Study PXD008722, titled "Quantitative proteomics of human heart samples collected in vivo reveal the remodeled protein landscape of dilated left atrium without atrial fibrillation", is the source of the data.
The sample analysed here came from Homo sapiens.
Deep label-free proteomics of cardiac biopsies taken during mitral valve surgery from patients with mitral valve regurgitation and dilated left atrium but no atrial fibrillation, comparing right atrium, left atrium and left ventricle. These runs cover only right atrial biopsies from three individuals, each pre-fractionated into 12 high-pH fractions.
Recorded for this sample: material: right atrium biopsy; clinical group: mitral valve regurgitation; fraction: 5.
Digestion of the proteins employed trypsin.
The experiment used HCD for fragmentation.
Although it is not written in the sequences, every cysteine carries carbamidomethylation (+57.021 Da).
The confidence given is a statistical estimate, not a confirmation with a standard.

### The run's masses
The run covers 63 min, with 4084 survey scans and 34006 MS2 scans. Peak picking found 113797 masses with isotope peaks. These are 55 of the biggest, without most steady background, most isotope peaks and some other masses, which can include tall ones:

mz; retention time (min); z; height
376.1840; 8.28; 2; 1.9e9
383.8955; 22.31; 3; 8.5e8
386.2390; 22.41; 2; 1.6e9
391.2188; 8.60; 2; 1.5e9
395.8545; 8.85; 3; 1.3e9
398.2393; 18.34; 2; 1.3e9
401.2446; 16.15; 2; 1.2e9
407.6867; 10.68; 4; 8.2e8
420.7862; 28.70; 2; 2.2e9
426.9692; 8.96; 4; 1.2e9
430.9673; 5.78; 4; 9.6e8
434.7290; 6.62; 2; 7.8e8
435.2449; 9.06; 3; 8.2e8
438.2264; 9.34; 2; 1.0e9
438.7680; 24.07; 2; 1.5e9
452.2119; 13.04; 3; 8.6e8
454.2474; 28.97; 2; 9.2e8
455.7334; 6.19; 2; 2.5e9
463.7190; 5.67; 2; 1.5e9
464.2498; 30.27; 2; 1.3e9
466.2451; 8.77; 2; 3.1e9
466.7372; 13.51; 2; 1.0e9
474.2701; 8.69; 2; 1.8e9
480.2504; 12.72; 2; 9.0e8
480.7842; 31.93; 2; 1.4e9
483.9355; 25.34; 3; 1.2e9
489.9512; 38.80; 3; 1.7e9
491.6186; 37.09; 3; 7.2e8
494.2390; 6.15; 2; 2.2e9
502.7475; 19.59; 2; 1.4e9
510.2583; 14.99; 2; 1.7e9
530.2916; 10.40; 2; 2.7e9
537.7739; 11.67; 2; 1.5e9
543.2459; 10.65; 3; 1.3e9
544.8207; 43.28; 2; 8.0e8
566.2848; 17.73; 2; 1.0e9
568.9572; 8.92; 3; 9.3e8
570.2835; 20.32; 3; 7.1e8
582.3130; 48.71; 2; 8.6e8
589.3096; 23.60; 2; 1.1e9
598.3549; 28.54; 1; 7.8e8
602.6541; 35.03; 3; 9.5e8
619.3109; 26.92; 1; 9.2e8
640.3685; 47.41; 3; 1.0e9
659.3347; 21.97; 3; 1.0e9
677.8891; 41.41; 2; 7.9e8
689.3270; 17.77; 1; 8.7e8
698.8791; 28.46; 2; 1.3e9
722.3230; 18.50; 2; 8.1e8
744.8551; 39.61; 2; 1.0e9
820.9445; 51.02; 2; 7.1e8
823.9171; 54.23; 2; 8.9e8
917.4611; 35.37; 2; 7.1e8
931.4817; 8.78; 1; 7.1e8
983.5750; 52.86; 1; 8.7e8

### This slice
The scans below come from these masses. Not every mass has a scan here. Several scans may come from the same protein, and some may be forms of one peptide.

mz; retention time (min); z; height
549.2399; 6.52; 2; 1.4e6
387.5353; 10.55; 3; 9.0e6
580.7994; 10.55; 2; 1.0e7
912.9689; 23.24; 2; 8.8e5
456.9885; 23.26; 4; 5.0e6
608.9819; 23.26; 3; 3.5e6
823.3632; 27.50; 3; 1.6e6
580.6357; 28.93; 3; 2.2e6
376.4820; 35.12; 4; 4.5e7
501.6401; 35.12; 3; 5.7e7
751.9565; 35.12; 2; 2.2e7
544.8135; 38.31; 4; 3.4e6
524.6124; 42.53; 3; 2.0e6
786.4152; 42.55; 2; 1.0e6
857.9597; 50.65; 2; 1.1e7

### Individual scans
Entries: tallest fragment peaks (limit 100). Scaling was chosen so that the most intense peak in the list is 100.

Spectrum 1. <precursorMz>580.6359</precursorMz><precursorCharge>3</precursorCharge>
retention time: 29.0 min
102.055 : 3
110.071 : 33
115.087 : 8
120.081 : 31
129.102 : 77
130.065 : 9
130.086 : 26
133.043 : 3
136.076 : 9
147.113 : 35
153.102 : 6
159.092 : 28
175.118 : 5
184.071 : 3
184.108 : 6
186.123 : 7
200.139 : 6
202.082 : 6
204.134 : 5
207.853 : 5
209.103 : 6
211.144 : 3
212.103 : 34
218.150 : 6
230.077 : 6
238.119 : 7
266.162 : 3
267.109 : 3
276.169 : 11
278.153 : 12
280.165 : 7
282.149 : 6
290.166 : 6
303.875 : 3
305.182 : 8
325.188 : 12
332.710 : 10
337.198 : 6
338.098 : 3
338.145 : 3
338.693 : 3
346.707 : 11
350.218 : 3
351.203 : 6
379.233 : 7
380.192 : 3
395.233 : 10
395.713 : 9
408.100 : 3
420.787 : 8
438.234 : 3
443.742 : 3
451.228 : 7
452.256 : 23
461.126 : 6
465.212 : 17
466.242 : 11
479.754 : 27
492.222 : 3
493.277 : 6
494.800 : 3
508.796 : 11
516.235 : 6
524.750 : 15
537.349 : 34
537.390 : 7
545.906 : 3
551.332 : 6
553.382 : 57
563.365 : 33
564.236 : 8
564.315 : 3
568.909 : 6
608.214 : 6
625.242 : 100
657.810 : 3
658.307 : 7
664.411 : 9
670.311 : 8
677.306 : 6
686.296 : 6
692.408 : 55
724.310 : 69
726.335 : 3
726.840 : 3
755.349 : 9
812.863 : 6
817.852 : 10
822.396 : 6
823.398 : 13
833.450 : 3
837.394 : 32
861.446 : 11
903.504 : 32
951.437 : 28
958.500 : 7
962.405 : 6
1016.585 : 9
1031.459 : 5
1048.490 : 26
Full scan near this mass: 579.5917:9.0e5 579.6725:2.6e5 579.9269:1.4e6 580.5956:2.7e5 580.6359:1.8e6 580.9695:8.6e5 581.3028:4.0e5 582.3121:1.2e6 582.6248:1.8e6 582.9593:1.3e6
Marked peaks: {"y1+": 147.113, "y2+": 218.150, "y3+": 305.182, "y4+": 465.212, "y5+": 625.242, "y6+": 724.310, "y7+": 837.394, "y8+": 951.437, "y9+": 1048.490, "y9++": 524.750, "b2+": 200.139, "b3+": 337.198, "b4+": 466.242, "b5++": 290.166, "b6+": 692.408, "b6++": 346.707, "b7++": 395.233, "b8+": 903.504, "b8++": 452.256, "b9+": 1016.585, "b9++": 508.796, "y1-H2O+": 129.102, "y1-NH3+": 130.086, "y5-NH3+": 608.214, "y9-NH3+": 1031.459, "y9-NH3++": 516.235, "b8-NH3++": 443.742, "a6+": 664.411, "internal PN-CO": 184.108, "internal AH": 209.103, "internal LP": 211.144, "internal PN": 212.103, "internal HE": 267.109, "internal LPN": 325.188, "internal AHE": 338.145, "internal HEI": 380.192, "internal CCS": 408.100, "internal AHEI": 451.228, "internal HEIL": 493.277, "imm E": 102.055, "imm H": 110.071, "imm C(cam)": 133.043}
Peptide: KAHEILPNLVCCSAK
Posterior probability: 99%
Protein: T-complex protein 1 subunit theta (CCT8, P50990)

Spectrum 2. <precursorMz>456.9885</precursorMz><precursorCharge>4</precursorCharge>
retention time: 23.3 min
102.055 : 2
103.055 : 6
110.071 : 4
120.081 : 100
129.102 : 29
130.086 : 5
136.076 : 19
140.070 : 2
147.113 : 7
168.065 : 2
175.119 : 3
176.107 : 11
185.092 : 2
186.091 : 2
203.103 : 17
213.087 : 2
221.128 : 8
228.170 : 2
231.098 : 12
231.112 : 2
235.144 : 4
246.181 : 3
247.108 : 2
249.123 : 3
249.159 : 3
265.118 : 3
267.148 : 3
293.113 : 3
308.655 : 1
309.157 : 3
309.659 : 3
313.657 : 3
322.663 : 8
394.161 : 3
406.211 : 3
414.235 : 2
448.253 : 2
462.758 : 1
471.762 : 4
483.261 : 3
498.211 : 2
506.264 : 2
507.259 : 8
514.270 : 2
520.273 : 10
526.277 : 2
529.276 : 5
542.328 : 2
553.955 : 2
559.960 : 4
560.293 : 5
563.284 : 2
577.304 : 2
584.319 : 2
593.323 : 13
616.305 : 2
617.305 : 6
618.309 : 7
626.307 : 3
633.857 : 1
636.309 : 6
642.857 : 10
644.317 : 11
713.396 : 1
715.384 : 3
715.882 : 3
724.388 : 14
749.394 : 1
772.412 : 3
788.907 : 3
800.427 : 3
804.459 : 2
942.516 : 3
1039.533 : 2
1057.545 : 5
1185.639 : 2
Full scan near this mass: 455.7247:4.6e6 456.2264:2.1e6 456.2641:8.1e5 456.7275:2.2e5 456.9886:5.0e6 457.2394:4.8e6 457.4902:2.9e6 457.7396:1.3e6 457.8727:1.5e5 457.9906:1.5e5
Marked peaks: {"y1+": 147.113, "y2+": 246.181, "y3+": 406.211, "y4+": 507.259, "y5+": 644.317, "y5++": 322.663, "y6+": 772.412, "y8+": 942.516, "y8++": 471.762, "y9+": 1057.545, "y9++": 529.276, "y10+": 1185.639, "y10++": 593.323, "y11++": 642.857, "y12++": 724.388, "y12+++": 483.261, "y13++": 788.907, "y13+++": 526.277, "y14+++": 559.960, "b2+": 249.123, "y1-H2O+": 129.102, "y1-NH3+": 130.086, "y2-H2O+": 228.170, "y5-H2O+": 626.307, "y5-H2O++": 313.657, "y8-H2O++": 462.758, "y9-H2O+": 1039.533, "y9-H2O++": 520.273, "y10-H2O++": 584.319, "y11-H2O++": 633.857, "y12-H2O++": 715.384, "y12-NH3++": 715.882, "b2-H2O+": 231.112, "a2+": 221.128, "internal TE-CO": 203.103, "internal TE-H2O": 213.087, "internal TE": 231.098, "internal EY-CO": 265.118, "internal EY": 293.113, "internal TEY": 394.161, "internal KDGL": 414.235, "internal HTCV": 498.211, "internal YVKD": 506.264, "imm E": 102.055, "imm H": 110.071, "imm F": 120.081, "imm Y": 136.076, "y14+++ iso1": 560.293}
Peptide: FTEYVKDGLKHTCVK
Posterior probability: 99%
Protein: Mitochondrial import inner membrane translocase subunit Tim21 (TIMM21, Q9BVV7)

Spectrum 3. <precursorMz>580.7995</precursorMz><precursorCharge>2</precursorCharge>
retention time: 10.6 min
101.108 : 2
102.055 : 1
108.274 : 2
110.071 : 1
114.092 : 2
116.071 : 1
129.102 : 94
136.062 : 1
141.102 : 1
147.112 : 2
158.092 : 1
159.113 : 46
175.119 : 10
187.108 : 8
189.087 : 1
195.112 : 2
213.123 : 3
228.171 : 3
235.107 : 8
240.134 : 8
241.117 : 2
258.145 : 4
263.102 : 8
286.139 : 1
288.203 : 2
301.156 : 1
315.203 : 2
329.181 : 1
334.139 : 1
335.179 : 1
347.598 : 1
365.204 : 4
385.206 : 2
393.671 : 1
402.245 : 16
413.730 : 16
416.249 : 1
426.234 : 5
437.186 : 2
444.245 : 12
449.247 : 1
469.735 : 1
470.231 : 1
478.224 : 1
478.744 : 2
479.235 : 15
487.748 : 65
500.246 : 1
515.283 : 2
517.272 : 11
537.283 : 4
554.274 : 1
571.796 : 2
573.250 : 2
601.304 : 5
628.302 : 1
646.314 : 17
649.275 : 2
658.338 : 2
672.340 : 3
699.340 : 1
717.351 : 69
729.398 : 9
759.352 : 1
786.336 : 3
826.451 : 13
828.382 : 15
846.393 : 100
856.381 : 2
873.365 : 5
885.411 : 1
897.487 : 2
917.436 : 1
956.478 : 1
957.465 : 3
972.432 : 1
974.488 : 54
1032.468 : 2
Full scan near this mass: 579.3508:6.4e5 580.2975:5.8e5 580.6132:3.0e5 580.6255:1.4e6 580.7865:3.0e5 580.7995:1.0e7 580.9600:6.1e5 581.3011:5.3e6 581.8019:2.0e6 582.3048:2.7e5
Marked peaks: {"y1+": 175.119, "y2+": 288.203, "y3+": 402.245, "y4+": 517.272, "y5+": 646.314, "y6+": 717.351, "y7+": 846.393, "y8+": 974.488, "y8++": 487.748, "y9++": 537.283, "b2+": 187.108, "b3+": 315.203, "b4+": 444.245, "b5+": 515.283, "b5++": 258.145, "b7+": 759.352, "y1-NH3+": 158.092, "y4-NH3+": 500.246, "y5-H2O+": 628.302, "y6-H2O+": 699.340, "y7-H2O+": 828.382, "y8-H2O+": 956.478, "y8-NH3+": 957.465, "y8-H2O++": 478.744, "y8-NH3++": 479.235, "b4-H2O+": 426.234, "a2+": 159.113, "a4+": 416.249, "p-H2O++": 571.796, "internal VK": 228.171, "internal KEA": 329.181, "imm K": 101.108, "imm E": 102.055}
Peptide: SVKEAEDNIR
Posterior probability: 99%
Protein: Prefoldin subunit 1 (PFDN1, O60925)

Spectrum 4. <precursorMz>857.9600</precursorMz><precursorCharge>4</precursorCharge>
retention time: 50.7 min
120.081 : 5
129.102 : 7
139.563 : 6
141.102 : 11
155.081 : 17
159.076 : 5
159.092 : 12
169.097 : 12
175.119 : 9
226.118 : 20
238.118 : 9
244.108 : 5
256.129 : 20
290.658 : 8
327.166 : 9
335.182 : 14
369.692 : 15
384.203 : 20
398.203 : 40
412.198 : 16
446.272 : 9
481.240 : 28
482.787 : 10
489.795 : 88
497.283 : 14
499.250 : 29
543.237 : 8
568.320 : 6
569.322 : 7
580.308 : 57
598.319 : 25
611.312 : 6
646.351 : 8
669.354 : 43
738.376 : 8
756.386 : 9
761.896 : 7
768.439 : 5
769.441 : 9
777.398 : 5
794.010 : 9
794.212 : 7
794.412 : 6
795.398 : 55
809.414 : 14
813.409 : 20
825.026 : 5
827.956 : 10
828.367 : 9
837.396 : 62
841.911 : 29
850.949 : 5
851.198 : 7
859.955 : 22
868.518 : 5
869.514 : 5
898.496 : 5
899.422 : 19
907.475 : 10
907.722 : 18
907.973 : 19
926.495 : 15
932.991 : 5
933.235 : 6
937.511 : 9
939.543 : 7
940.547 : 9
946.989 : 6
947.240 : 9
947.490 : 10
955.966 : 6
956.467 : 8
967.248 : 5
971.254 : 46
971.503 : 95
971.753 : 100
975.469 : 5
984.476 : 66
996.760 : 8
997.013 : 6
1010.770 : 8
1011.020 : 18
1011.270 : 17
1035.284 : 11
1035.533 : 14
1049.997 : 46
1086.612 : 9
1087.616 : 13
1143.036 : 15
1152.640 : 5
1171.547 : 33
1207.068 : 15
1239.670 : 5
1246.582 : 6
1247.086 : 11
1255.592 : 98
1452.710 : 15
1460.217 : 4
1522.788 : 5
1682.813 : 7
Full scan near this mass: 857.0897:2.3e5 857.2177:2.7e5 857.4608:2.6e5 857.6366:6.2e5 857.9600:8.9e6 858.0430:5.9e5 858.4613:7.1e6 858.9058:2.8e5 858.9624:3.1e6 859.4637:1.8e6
Marked peaks: nothing assigned
Peptide: not identified

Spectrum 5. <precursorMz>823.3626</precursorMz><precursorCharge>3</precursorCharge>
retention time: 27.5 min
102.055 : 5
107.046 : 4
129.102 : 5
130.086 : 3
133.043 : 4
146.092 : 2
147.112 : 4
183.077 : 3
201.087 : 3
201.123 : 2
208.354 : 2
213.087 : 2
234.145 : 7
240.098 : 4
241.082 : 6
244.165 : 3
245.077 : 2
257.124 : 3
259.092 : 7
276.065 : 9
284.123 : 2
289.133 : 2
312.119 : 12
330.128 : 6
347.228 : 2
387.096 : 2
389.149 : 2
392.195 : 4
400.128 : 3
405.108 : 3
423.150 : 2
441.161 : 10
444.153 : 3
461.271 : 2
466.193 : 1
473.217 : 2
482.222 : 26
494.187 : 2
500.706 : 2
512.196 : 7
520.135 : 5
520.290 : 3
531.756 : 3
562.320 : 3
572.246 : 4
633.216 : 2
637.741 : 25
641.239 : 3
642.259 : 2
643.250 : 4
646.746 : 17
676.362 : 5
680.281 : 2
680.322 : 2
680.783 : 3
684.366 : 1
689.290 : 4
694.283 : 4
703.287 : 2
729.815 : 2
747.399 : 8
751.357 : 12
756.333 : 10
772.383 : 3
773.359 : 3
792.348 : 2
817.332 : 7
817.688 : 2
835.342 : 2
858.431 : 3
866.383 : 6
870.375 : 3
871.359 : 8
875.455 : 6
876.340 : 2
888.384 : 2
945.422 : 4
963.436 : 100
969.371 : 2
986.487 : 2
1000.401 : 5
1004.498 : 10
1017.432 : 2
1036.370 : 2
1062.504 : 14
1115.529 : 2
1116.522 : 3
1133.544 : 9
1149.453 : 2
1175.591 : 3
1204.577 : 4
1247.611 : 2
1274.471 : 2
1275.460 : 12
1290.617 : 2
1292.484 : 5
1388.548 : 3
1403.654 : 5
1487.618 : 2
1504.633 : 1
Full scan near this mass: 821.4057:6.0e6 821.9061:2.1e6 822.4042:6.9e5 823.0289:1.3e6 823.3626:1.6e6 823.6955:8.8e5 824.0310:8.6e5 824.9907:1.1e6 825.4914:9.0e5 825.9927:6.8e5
Marked peaks: {"y1+": 147.112, "y4+": 392.195, "y5+": 520.290, "y6+": 680.322, "y7+": 751.357, "y8+": 866.383, "y9+": 963.436, "y9++": 482.222, "y10+": 1062.504, "y10++": 531.756, "y11+": 1175.591, "y12+": 1290.617, "b2+": 257.124, "b6+": 773.359, "b7+": 888.384, "b8+": 1017.432, "b10+": 1292.484, "b10++": 646.746, "b11++": 703.287, "b12+": 1504.633, "y1-H2O+": 129.102, "y1-NH3+": 130.086, "y9-H2O+": 945.422, "y9-H2O++": 473.217, "b2-NH3+": 240.098, "b3-NH3+": 400.128, "b5-H2O+": 642.259, "b5-NH3+": 643.250, "b6-NH3+": 756.333, "b7-H2O+": 870.375, "b7-NH3+": 871.359, "b8-NH3+": 1000.401, "b8-NH3++": 500.706, "b10-H2O+": 1274.471, "b10-NH3+": 1275.460, "b10-H2O++": 637.741, "b11-NH3+": 1388.548, "b11-H2O++": 694.283, "b12-NH3+": 1487.618, "b13-H2O++": 792.348, "internal PD": 213.087, "internal DE": 245.077, "internal CD": 276.065, "internal PDA": 284.123, "internal CK": 289.133, "internal DEC-H2O": 387.096, "internal CDI": 389.149, "internal DEC": 405.108, "internal PDAC": 444.153, "internal DECD": 520.135, "internal PDACK": 572.246, "imm E": 102.055, "imm C(cam)": 133.043}
Peptide: QQCKDIDECDIVPDACKGGMK with an M+1 precursor
Posterior probability: 99%
Protein: EGF-containing fibulin-like extracellular matrix protein 1 (EFEMP1, Q12805)

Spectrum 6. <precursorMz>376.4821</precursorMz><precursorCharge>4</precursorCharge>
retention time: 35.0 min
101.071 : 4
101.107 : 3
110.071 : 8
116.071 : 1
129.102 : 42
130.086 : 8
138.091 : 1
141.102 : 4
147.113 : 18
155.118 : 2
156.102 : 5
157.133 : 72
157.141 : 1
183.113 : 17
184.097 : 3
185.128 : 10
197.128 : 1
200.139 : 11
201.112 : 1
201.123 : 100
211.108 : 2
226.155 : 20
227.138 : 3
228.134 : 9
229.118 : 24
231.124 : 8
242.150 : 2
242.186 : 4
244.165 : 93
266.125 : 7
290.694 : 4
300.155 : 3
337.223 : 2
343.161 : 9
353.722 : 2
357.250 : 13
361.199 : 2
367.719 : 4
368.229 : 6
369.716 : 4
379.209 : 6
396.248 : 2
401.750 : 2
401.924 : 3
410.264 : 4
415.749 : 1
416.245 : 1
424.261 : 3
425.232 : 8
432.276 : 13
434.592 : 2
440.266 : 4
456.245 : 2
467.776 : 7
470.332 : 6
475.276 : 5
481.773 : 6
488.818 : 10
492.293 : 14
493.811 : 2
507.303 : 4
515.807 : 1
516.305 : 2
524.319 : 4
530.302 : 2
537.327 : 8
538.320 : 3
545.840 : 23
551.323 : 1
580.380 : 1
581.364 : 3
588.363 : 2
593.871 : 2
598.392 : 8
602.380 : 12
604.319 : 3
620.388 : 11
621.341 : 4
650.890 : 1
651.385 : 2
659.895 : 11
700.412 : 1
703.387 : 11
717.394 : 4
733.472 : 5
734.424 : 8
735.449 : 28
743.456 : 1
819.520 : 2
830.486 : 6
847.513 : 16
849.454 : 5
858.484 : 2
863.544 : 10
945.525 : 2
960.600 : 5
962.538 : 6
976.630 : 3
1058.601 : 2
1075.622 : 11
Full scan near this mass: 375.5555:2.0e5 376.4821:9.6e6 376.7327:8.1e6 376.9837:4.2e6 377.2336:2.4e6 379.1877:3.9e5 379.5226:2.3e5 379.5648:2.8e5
Marked peaks: {"y1+": 147.113, "y2+": 244.165, "y3+": 357.250, "y4+": 470.332, "y5+": 598.392, "y6+": 735.449, "y6++": 368.229, "y7+": 863.544, "y7++": 432.276, "y8+": 976.630, "y8++": 488.818, "y9++": 545.840, "y10++": 602.380, "y10+++": 401.924, "y11++": 659.895, "y11+++": 440.266, "b2+": 185.128, "b3+": 300.155, "y1-H2O+": 129.102, "y1-NH3+": 130.086, "y2-H2O+": 226.155, "y2-NH3+": 227.138, "y5-NH3+": 581.364, "y9-NH3++": 537.327, "y10-NH3++": 593.871, "y11-H2O++": 650.890, "y11-NH3++": 651.385, "a2+": 157.133, "internal LN-CO": 200.139, "internal LD-CO": 201.123, "internal LN": 228.134, "internal LD": 229.118, "internal QI": 242.150, "internal LK": 242.186, "internal HQ": 266.125, "internal DLN": 343.161, "internal HQI": 379.209, "internal LDLN": 456.245, "internal HQIL": 492.293, "internal LKHQ": 507.303, "imm Q": 101.071, "imm K": 101.107, "imm H": 110.071}
Peptide: ALDLNLKHQILPK
Posterior probability: 99%
Protein: Cytochrome b-c1 complex subunit 7 (UQCRB, P14927)

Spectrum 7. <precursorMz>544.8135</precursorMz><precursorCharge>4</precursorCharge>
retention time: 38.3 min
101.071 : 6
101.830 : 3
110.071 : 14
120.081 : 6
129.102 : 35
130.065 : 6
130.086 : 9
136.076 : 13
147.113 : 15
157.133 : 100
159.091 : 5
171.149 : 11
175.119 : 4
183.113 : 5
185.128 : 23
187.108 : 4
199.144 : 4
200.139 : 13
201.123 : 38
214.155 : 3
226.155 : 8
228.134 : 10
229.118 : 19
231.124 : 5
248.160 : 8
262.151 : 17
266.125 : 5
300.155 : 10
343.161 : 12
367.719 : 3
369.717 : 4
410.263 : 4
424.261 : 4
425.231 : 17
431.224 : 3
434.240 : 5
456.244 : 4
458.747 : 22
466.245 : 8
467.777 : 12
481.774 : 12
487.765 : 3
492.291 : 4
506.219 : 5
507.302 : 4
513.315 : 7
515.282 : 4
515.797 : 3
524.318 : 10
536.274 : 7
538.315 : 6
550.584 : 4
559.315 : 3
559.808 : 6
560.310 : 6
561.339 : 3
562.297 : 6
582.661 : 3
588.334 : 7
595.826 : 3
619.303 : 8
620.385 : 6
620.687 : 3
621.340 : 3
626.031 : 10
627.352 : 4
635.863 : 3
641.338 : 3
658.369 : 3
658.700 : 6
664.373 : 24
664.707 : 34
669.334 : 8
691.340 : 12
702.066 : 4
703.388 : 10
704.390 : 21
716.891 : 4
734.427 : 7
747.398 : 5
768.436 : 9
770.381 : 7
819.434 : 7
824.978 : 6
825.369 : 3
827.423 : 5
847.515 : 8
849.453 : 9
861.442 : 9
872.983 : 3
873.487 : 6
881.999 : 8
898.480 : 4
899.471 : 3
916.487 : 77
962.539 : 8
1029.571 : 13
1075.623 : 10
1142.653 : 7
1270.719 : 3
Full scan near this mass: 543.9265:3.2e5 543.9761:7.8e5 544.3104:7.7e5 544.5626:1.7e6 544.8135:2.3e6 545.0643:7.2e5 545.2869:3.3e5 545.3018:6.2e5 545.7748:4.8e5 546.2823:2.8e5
Marked peaks: {"y1+": 147.113, "y2+": 248.160, "y3+": 434.240, "y4+": 562.297, "y5+": 691.340, "y6+": 819.434, "y7+": 916.487, "y7++": 458.747, "y8+": 1029.571, "y9+": 1142.653, "y10+": 1270.719, "y10++": 635.863, "y11++": 704.390, "y12++": 768.436, "y13++": 824.978, "y14++": 881.999, "y14+++": 588.334, "y15+++": 626.031, "y16+++": 664.373, "y17+++": 702.066, "b2+": 185.128, "b3+": 300.155, "y1-H2O+": 129.102, "y1-NH3+": 130.086, "y7-H2O+": 898.480, "y10-NH3++": 627.352, "y14-NH3++": 873.487, "a2+": 157.133, "internal LN-CO": 200.139, "internal LD-CO": 201.123, "internal PK": 226.155, "internal LN": 228.134, "internal LD": 229.118, "internal HQ": 266.125, "internal DLN": 343.161, "internal LDLN": 456.244, "internal HQIL": 492.291, "internal LKHQ": 507.302, "internal PKEQW": 669.334, "internal PKEQWT": 770.381, "imm Q": 101.071, "imm H": 110.071, "imm W": 159.091, "y16+++ iso1": 664.707}
Peptide: ALDLNLKHQILPKEQWTK with an M+1 precursor
Posterior probability: 99%
Protein: Cytochrome b-c1 complex subunit 7 (UQCRB, P14927)

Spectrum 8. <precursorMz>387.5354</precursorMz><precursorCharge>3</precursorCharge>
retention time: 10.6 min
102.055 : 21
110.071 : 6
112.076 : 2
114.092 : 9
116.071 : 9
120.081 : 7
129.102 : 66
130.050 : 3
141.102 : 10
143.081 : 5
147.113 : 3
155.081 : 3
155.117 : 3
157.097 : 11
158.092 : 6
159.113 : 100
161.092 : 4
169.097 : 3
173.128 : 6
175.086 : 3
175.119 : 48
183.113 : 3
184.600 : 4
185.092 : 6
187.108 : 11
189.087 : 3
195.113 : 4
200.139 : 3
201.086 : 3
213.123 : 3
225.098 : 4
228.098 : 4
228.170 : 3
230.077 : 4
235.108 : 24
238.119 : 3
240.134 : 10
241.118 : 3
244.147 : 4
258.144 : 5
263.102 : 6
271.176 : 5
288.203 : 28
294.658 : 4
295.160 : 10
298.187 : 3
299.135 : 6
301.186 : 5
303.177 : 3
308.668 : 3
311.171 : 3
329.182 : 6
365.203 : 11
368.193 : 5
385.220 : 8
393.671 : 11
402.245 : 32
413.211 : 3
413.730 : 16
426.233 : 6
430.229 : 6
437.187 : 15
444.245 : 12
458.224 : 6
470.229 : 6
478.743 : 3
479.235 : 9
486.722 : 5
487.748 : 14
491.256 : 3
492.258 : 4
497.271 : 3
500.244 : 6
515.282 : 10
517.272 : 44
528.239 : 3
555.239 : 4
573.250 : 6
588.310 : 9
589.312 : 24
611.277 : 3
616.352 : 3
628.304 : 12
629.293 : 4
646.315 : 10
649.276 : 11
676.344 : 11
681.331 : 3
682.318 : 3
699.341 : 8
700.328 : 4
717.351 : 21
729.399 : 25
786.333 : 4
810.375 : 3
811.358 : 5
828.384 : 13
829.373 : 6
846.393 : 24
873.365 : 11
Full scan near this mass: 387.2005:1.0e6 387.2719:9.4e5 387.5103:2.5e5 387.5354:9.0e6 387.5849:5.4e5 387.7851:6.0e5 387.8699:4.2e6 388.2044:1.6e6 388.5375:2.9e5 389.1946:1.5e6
Same neutral mass as scan 3, in a different charge state and at about the same time. The peaks in common include scan 3's y1+, y2+, y3+, y4+, y5+, y6+, y7+ and y8++.
Marked peaks: {"y1+": 175.119, "y2+": 288.203, "y3+": 402.245, "y4+": 517.272, "y5+": 646.315, "y6+": 717.351, "y7+": 846.393, "y8++": 487.748, "b2+": 187.108, "b4+": 444.245, "b5+": 515.282, "b5++": 258.144, "y1-NH3+": 158.092, "y2-NH3+": 271.176, "y3-NH3+": 385.220, "y4-NH3+": 500.244, "y5-H2O+": 628.304, "y5-NH3+": 629.293, "y6-H2O+": 699.341, "y6-NH3+": 700.328, "y7-H2O+": 828.384, "y7-NH3+": 829.373, "y8-H2O++": 478.743, "y8-NH3++": 479.235, "b2-H2O+": 169.097, "b4-H2O+": 426.233, "b5-H2O+": 497.271, "a2+": 159.113, "internal EA": 201.086, "internal VK": 228.170, "internal DN": 230.077, "internal KEA-H2O": 311.171, "internal KEA": 329.182, "internal KEAE": 458.224, "imm E": 102.055}
Peptide: SVKEAEDNIR
Posterior probability: 99%
Protein: Prefoldin subunit 1 (PFDN1, O60925)

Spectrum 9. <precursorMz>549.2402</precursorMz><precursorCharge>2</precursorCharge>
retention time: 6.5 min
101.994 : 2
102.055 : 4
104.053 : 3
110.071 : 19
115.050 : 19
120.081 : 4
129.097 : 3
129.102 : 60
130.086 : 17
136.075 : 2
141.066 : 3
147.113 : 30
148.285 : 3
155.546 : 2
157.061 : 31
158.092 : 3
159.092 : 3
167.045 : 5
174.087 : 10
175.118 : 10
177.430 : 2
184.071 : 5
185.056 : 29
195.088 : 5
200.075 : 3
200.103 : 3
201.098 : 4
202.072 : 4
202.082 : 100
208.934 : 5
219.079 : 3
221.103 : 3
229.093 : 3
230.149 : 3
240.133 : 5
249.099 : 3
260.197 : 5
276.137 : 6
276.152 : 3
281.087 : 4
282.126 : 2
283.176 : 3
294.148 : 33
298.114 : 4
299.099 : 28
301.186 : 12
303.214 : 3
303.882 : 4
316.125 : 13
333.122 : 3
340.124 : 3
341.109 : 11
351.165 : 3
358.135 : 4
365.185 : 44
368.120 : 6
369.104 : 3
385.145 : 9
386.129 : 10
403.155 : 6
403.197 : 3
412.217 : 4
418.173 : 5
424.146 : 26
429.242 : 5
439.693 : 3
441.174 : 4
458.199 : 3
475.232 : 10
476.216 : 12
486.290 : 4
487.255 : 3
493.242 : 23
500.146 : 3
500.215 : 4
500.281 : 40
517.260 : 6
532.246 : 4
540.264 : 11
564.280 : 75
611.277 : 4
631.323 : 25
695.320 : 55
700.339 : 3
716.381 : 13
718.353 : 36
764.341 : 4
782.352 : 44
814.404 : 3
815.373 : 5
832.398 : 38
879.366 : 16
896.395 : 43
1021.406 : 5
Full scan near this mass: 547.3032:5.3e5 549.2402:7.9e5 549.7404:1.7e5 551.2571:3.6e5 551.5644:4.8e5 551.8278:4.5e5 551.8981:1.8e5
Marked peaks: {"y1+": 147.113, "y2+": 294.148, "y3+": 365.185, "y4+": 493.242, "y5+": 564.280, "y6+": 695.320, "y7+": 782.352, "y8+": 896.395, "b2+": 202.082, "b3+": 316.125, "b4+": 403.155, "y1-H2O+": 129.102, "y1-NH3+": 130.086, "y2-CH4SO+": 230.149, "y2-H2O+": 276.137, "y3-CH4SO+": 301.186, "y4-CH4SO+": 429.242, "y4-H2O+": 475.232, "y4-NH3+": 476.216, "y5-CH4SO+": 500.281, "y6-CH4SO+": 631.323, "y7-CH4SO+": 718.353, "y7-H2O+": 764.341, "y8-CH4SO+": 832.398, "y8-NH3+": 879.366, "y8-H2O++": 439.693, "b2-H2O+": 184.071, "b2-NH3+": 185.056, "b3-H2O+": 298.114, "b3-NH3+": 299.099, "b4-H2O+": 385.145, "b4-NH3+": 386.129, "a2+": 174.087, "internal AQ": 200.103, "internal NN-CO": 201.098, "internal SM": 219.079, "internal NN": 229.093, "internal NSM": 333.122, "internal SMAQ": 418.173, "imm M": 104.053}
Peptide: SNNSMAQAM(+15.99)K
Posterior probability: 99%
Protein: Charged multivesicular body protein 2a (CHMP2A, O43633)

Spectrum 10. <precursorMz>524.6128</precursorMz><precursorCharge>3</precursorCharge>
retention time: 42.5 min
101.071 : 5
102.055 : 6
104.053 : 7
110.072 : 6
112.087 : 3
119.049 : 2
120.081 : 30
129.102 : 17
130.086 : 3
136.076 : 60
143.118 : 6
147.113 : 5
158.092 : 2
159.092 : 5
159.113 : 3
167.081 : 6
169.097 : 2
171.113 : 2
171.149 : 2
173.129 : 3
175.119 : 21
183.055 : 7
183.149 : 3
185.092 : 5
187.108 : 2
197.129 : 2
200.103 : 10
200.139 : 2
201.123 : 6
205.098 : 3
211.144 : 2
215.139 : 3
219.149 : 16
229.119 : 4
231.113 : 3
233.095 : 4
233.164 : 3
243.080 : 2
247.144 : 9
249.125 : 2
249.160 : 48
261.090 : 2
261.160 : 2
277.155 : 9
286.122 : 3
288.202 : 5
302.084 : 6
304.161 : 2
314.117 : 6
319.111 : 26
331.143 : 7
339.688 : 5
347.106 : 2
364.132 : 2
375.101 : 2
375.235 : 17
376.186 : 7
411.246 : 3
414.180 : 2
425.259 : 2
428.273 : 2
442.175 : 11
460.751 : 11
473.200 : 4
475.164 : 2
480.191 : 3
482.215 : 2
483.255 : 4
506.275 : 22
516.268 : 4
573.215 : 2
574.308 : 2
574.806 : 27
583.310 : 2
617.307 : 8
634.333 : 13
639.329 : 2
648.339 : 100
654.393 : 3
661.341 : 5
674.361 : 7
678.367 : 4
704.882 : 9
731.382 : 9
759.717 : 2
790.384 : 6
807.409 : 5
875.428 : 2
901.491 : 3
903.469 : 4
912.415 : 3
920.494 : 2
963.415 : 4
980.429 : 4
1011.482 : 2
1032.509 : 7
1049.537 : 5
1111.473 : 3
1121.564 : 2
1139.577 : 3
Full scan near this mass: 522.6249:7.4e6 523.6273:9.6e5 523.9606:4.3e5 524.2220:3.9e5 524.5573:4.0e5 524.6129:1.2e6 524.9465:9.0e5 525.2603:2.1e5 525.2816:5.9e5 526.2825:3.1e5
Marked peaks: {"y1+": 175.119, "y3+": 428.273, "y5+": 678.367, "y5++": 339.688, "y6+": 807.409, "y7+": 920.494, "y7++": 460.751, "y8+": 1049.537, "y9++": 574.806, "y10++": 648.339, "y11++": 704.882, "b2+": 277.155, "y1-NH3+": 158.092, "y3-NH3+": 411.246, "y4-NH3+": 574.308, "y5-NH3+": 661.341, "y6-NH3+": 790.384, "y7-NH3+": 903.469, "y8-NH3+": 1032.509, "y8-H2O++": 516.268, "y10-H2O++": 639.329, "a2+": 249.160, "internal VE-CO": 201.123, "internal FV-CO": 219.149, "internal VE": 229.119, "internal IF-CO": 233.164, "internal FV": 247.144, "internal IF": 261.160, "internal FVE": 376.186, "imm E": 102.055, "imm R-NH3": 112.087, "imm F": 120.081, "imm Y": 136.076}
Peptide: YIFVEIESYPRR
Posterior probability: 99%
Protein: Mitochondrial import inner membrane translocase subunit Tim21 (TIMM21, Q9BVV7)

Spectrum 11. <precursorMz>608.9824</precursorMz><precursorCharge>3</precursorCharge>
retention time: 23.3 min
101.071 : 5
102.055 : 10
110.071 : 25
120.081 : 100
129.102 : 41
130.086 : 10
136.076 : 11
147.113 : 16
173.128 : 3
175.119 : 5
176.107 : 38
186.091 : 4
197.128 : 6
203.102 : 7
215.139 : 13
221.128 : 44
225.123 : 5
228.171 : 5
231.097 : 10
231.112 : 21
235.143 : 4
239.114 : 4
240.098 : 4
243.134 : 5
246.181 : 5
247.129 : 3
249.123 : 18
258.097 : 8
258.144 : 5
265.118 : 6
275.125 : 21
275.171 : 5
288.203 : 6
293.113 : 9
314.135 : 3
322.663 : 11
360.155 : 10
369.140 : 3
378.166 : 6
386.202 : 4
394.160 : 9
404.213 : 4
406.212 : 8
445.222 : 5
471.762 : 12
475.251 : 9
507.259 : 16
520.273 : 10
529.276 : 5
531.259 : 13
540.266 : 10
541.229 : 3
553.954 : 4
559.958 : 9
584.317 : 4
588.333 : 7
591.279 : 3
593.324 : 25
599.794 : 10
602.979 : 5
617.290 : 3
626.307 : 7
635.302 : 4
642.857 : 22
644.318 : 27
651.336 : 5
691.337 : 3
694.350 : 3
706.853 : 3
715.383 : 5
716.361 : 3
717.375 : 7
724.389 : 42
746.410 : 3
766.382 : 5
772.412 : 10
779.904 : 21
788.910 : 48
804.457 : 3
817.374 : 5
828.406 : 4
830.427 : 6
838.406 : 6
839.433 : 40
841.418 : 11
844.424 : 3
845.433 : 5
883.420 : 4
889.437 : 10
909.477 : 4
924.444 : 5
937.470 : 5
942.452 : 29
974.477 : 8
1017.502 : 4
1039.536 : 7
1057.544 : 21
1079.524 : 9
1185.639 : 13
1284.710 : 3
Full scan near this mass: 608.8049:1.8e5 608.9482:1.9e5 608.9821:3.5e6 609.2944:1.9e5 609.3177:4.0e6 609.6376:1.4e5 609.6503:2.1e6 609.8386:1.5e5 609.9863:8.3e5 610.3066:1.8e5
The same neutral mass as scan 2, in a different charge state and at about the same time. Shared peaks include that scan's y9+, y9++, y10+, y10++, y11++, y12++, y13++ and y14+++.
Marked peaks: {"y1+": 147.113, "y2+": 246.181, "y3+": 406.212, "y4+": 507.259, "y5+": 644.318, "y5++": 322.663, "y6+": 772.412, "y8++": 471.762, "y9+": 1057.544, "y9++": 529.276, "y10+": 1185.639, "y10++": 593.324, "y11+": 1284.710, "y11++": 642.857, "y12++": 724.389, "y13++": 788.910, "y14++": 839.433, "y14+++": 559.958, "b2+": 249.123, "b3+": 378.166, "b4+": 541.229, "b7+": 883.420, "y1-H2O+": 129.102, "y1-NH3+": 130.086, "y2-H2O+": 228.171, "y5-H2O+": 626.307, "y9-H2O+": 1039.536, "y9-H2O++": 520.273, "y10-H2O++": 584.317, "y12-H2O++": 715.383, "y13-H2O++": 779.904, "y14-H2O++": 830.427, "b2-H2O+": 231.112, "b3-H2O+": 360.155, "a2+": 221.128, "p-H2O+++": 602.979, "internal TE-CO": 203.102, "internal TE": 231.097, "internal HT": 239.114, "internal EY-CO": 265.118, "internal EY": 293.113, "internal TEY": 394.160, "imm E": 102.055, "imm H": 110.071, "imm F": 120.081, "imm Y": 136.076}
Peptide: FTEYVKDGLKHTCVK
Posterior probability: 99%
Protein: Mitochondrial import inner membrane translocase subunit Tim21 (TIMM21, Q9BVV7)

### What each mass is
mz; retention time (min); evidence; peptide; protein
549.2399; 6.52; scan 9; SNNSMAQAM(+15.99)K; CHMP2A
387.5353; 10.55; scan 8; SVKEAEDNIR; PFDN1
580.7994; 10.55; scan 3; SVKEAEDNIR; PFDN1
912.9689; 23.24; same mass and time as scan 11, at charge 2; FTEYVKDGLKHTCVK; TIMM21
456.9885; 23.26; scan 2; FTEYVKDGLKHTCVK; TIMM21
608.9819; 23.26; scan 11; FTEYVKDGLKHTCVK; TIMM21
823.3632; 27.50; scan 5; QQCKDIDECDIVPDACKGGMK with an M+1 precursor; EFEMP1
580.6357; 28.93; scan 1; KAHEILPNLVCCSAK; CCT8
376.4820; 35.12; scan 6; ALDLNLKHQILPK; UQCRB
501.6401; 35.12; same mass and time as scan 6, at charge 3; ALDLNLKHQILPK; UQCRB
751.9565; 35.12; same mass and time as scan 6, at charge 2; ALDLNLKHQILPK; UQCRB
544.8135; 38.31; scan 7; ALDLNLKHQILPKEQWTK with an M+1 precursor; UQCRB
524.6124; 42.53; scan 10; YIFVEIESYPRR; TIMM21
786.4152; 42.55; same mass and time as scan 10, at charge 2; YIFVEIESYPRR; TIMM21
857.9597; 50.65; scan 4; unassigned; -

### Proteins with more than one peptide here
- Scans 2, 10 and 11: 2 peptides of Mitochondrial import inner membrane translocase subunit Tim21 (TIMM21, Q9BVV7). These scans cover residues 180-194 and 225-236 of its 248 residues.
- Scans 6 and 7: 2 peptides of Cytochrome b-c1 complex subunit 7 (UQCRB, P14927). These scans cover residues 66-83 of its 111 residues.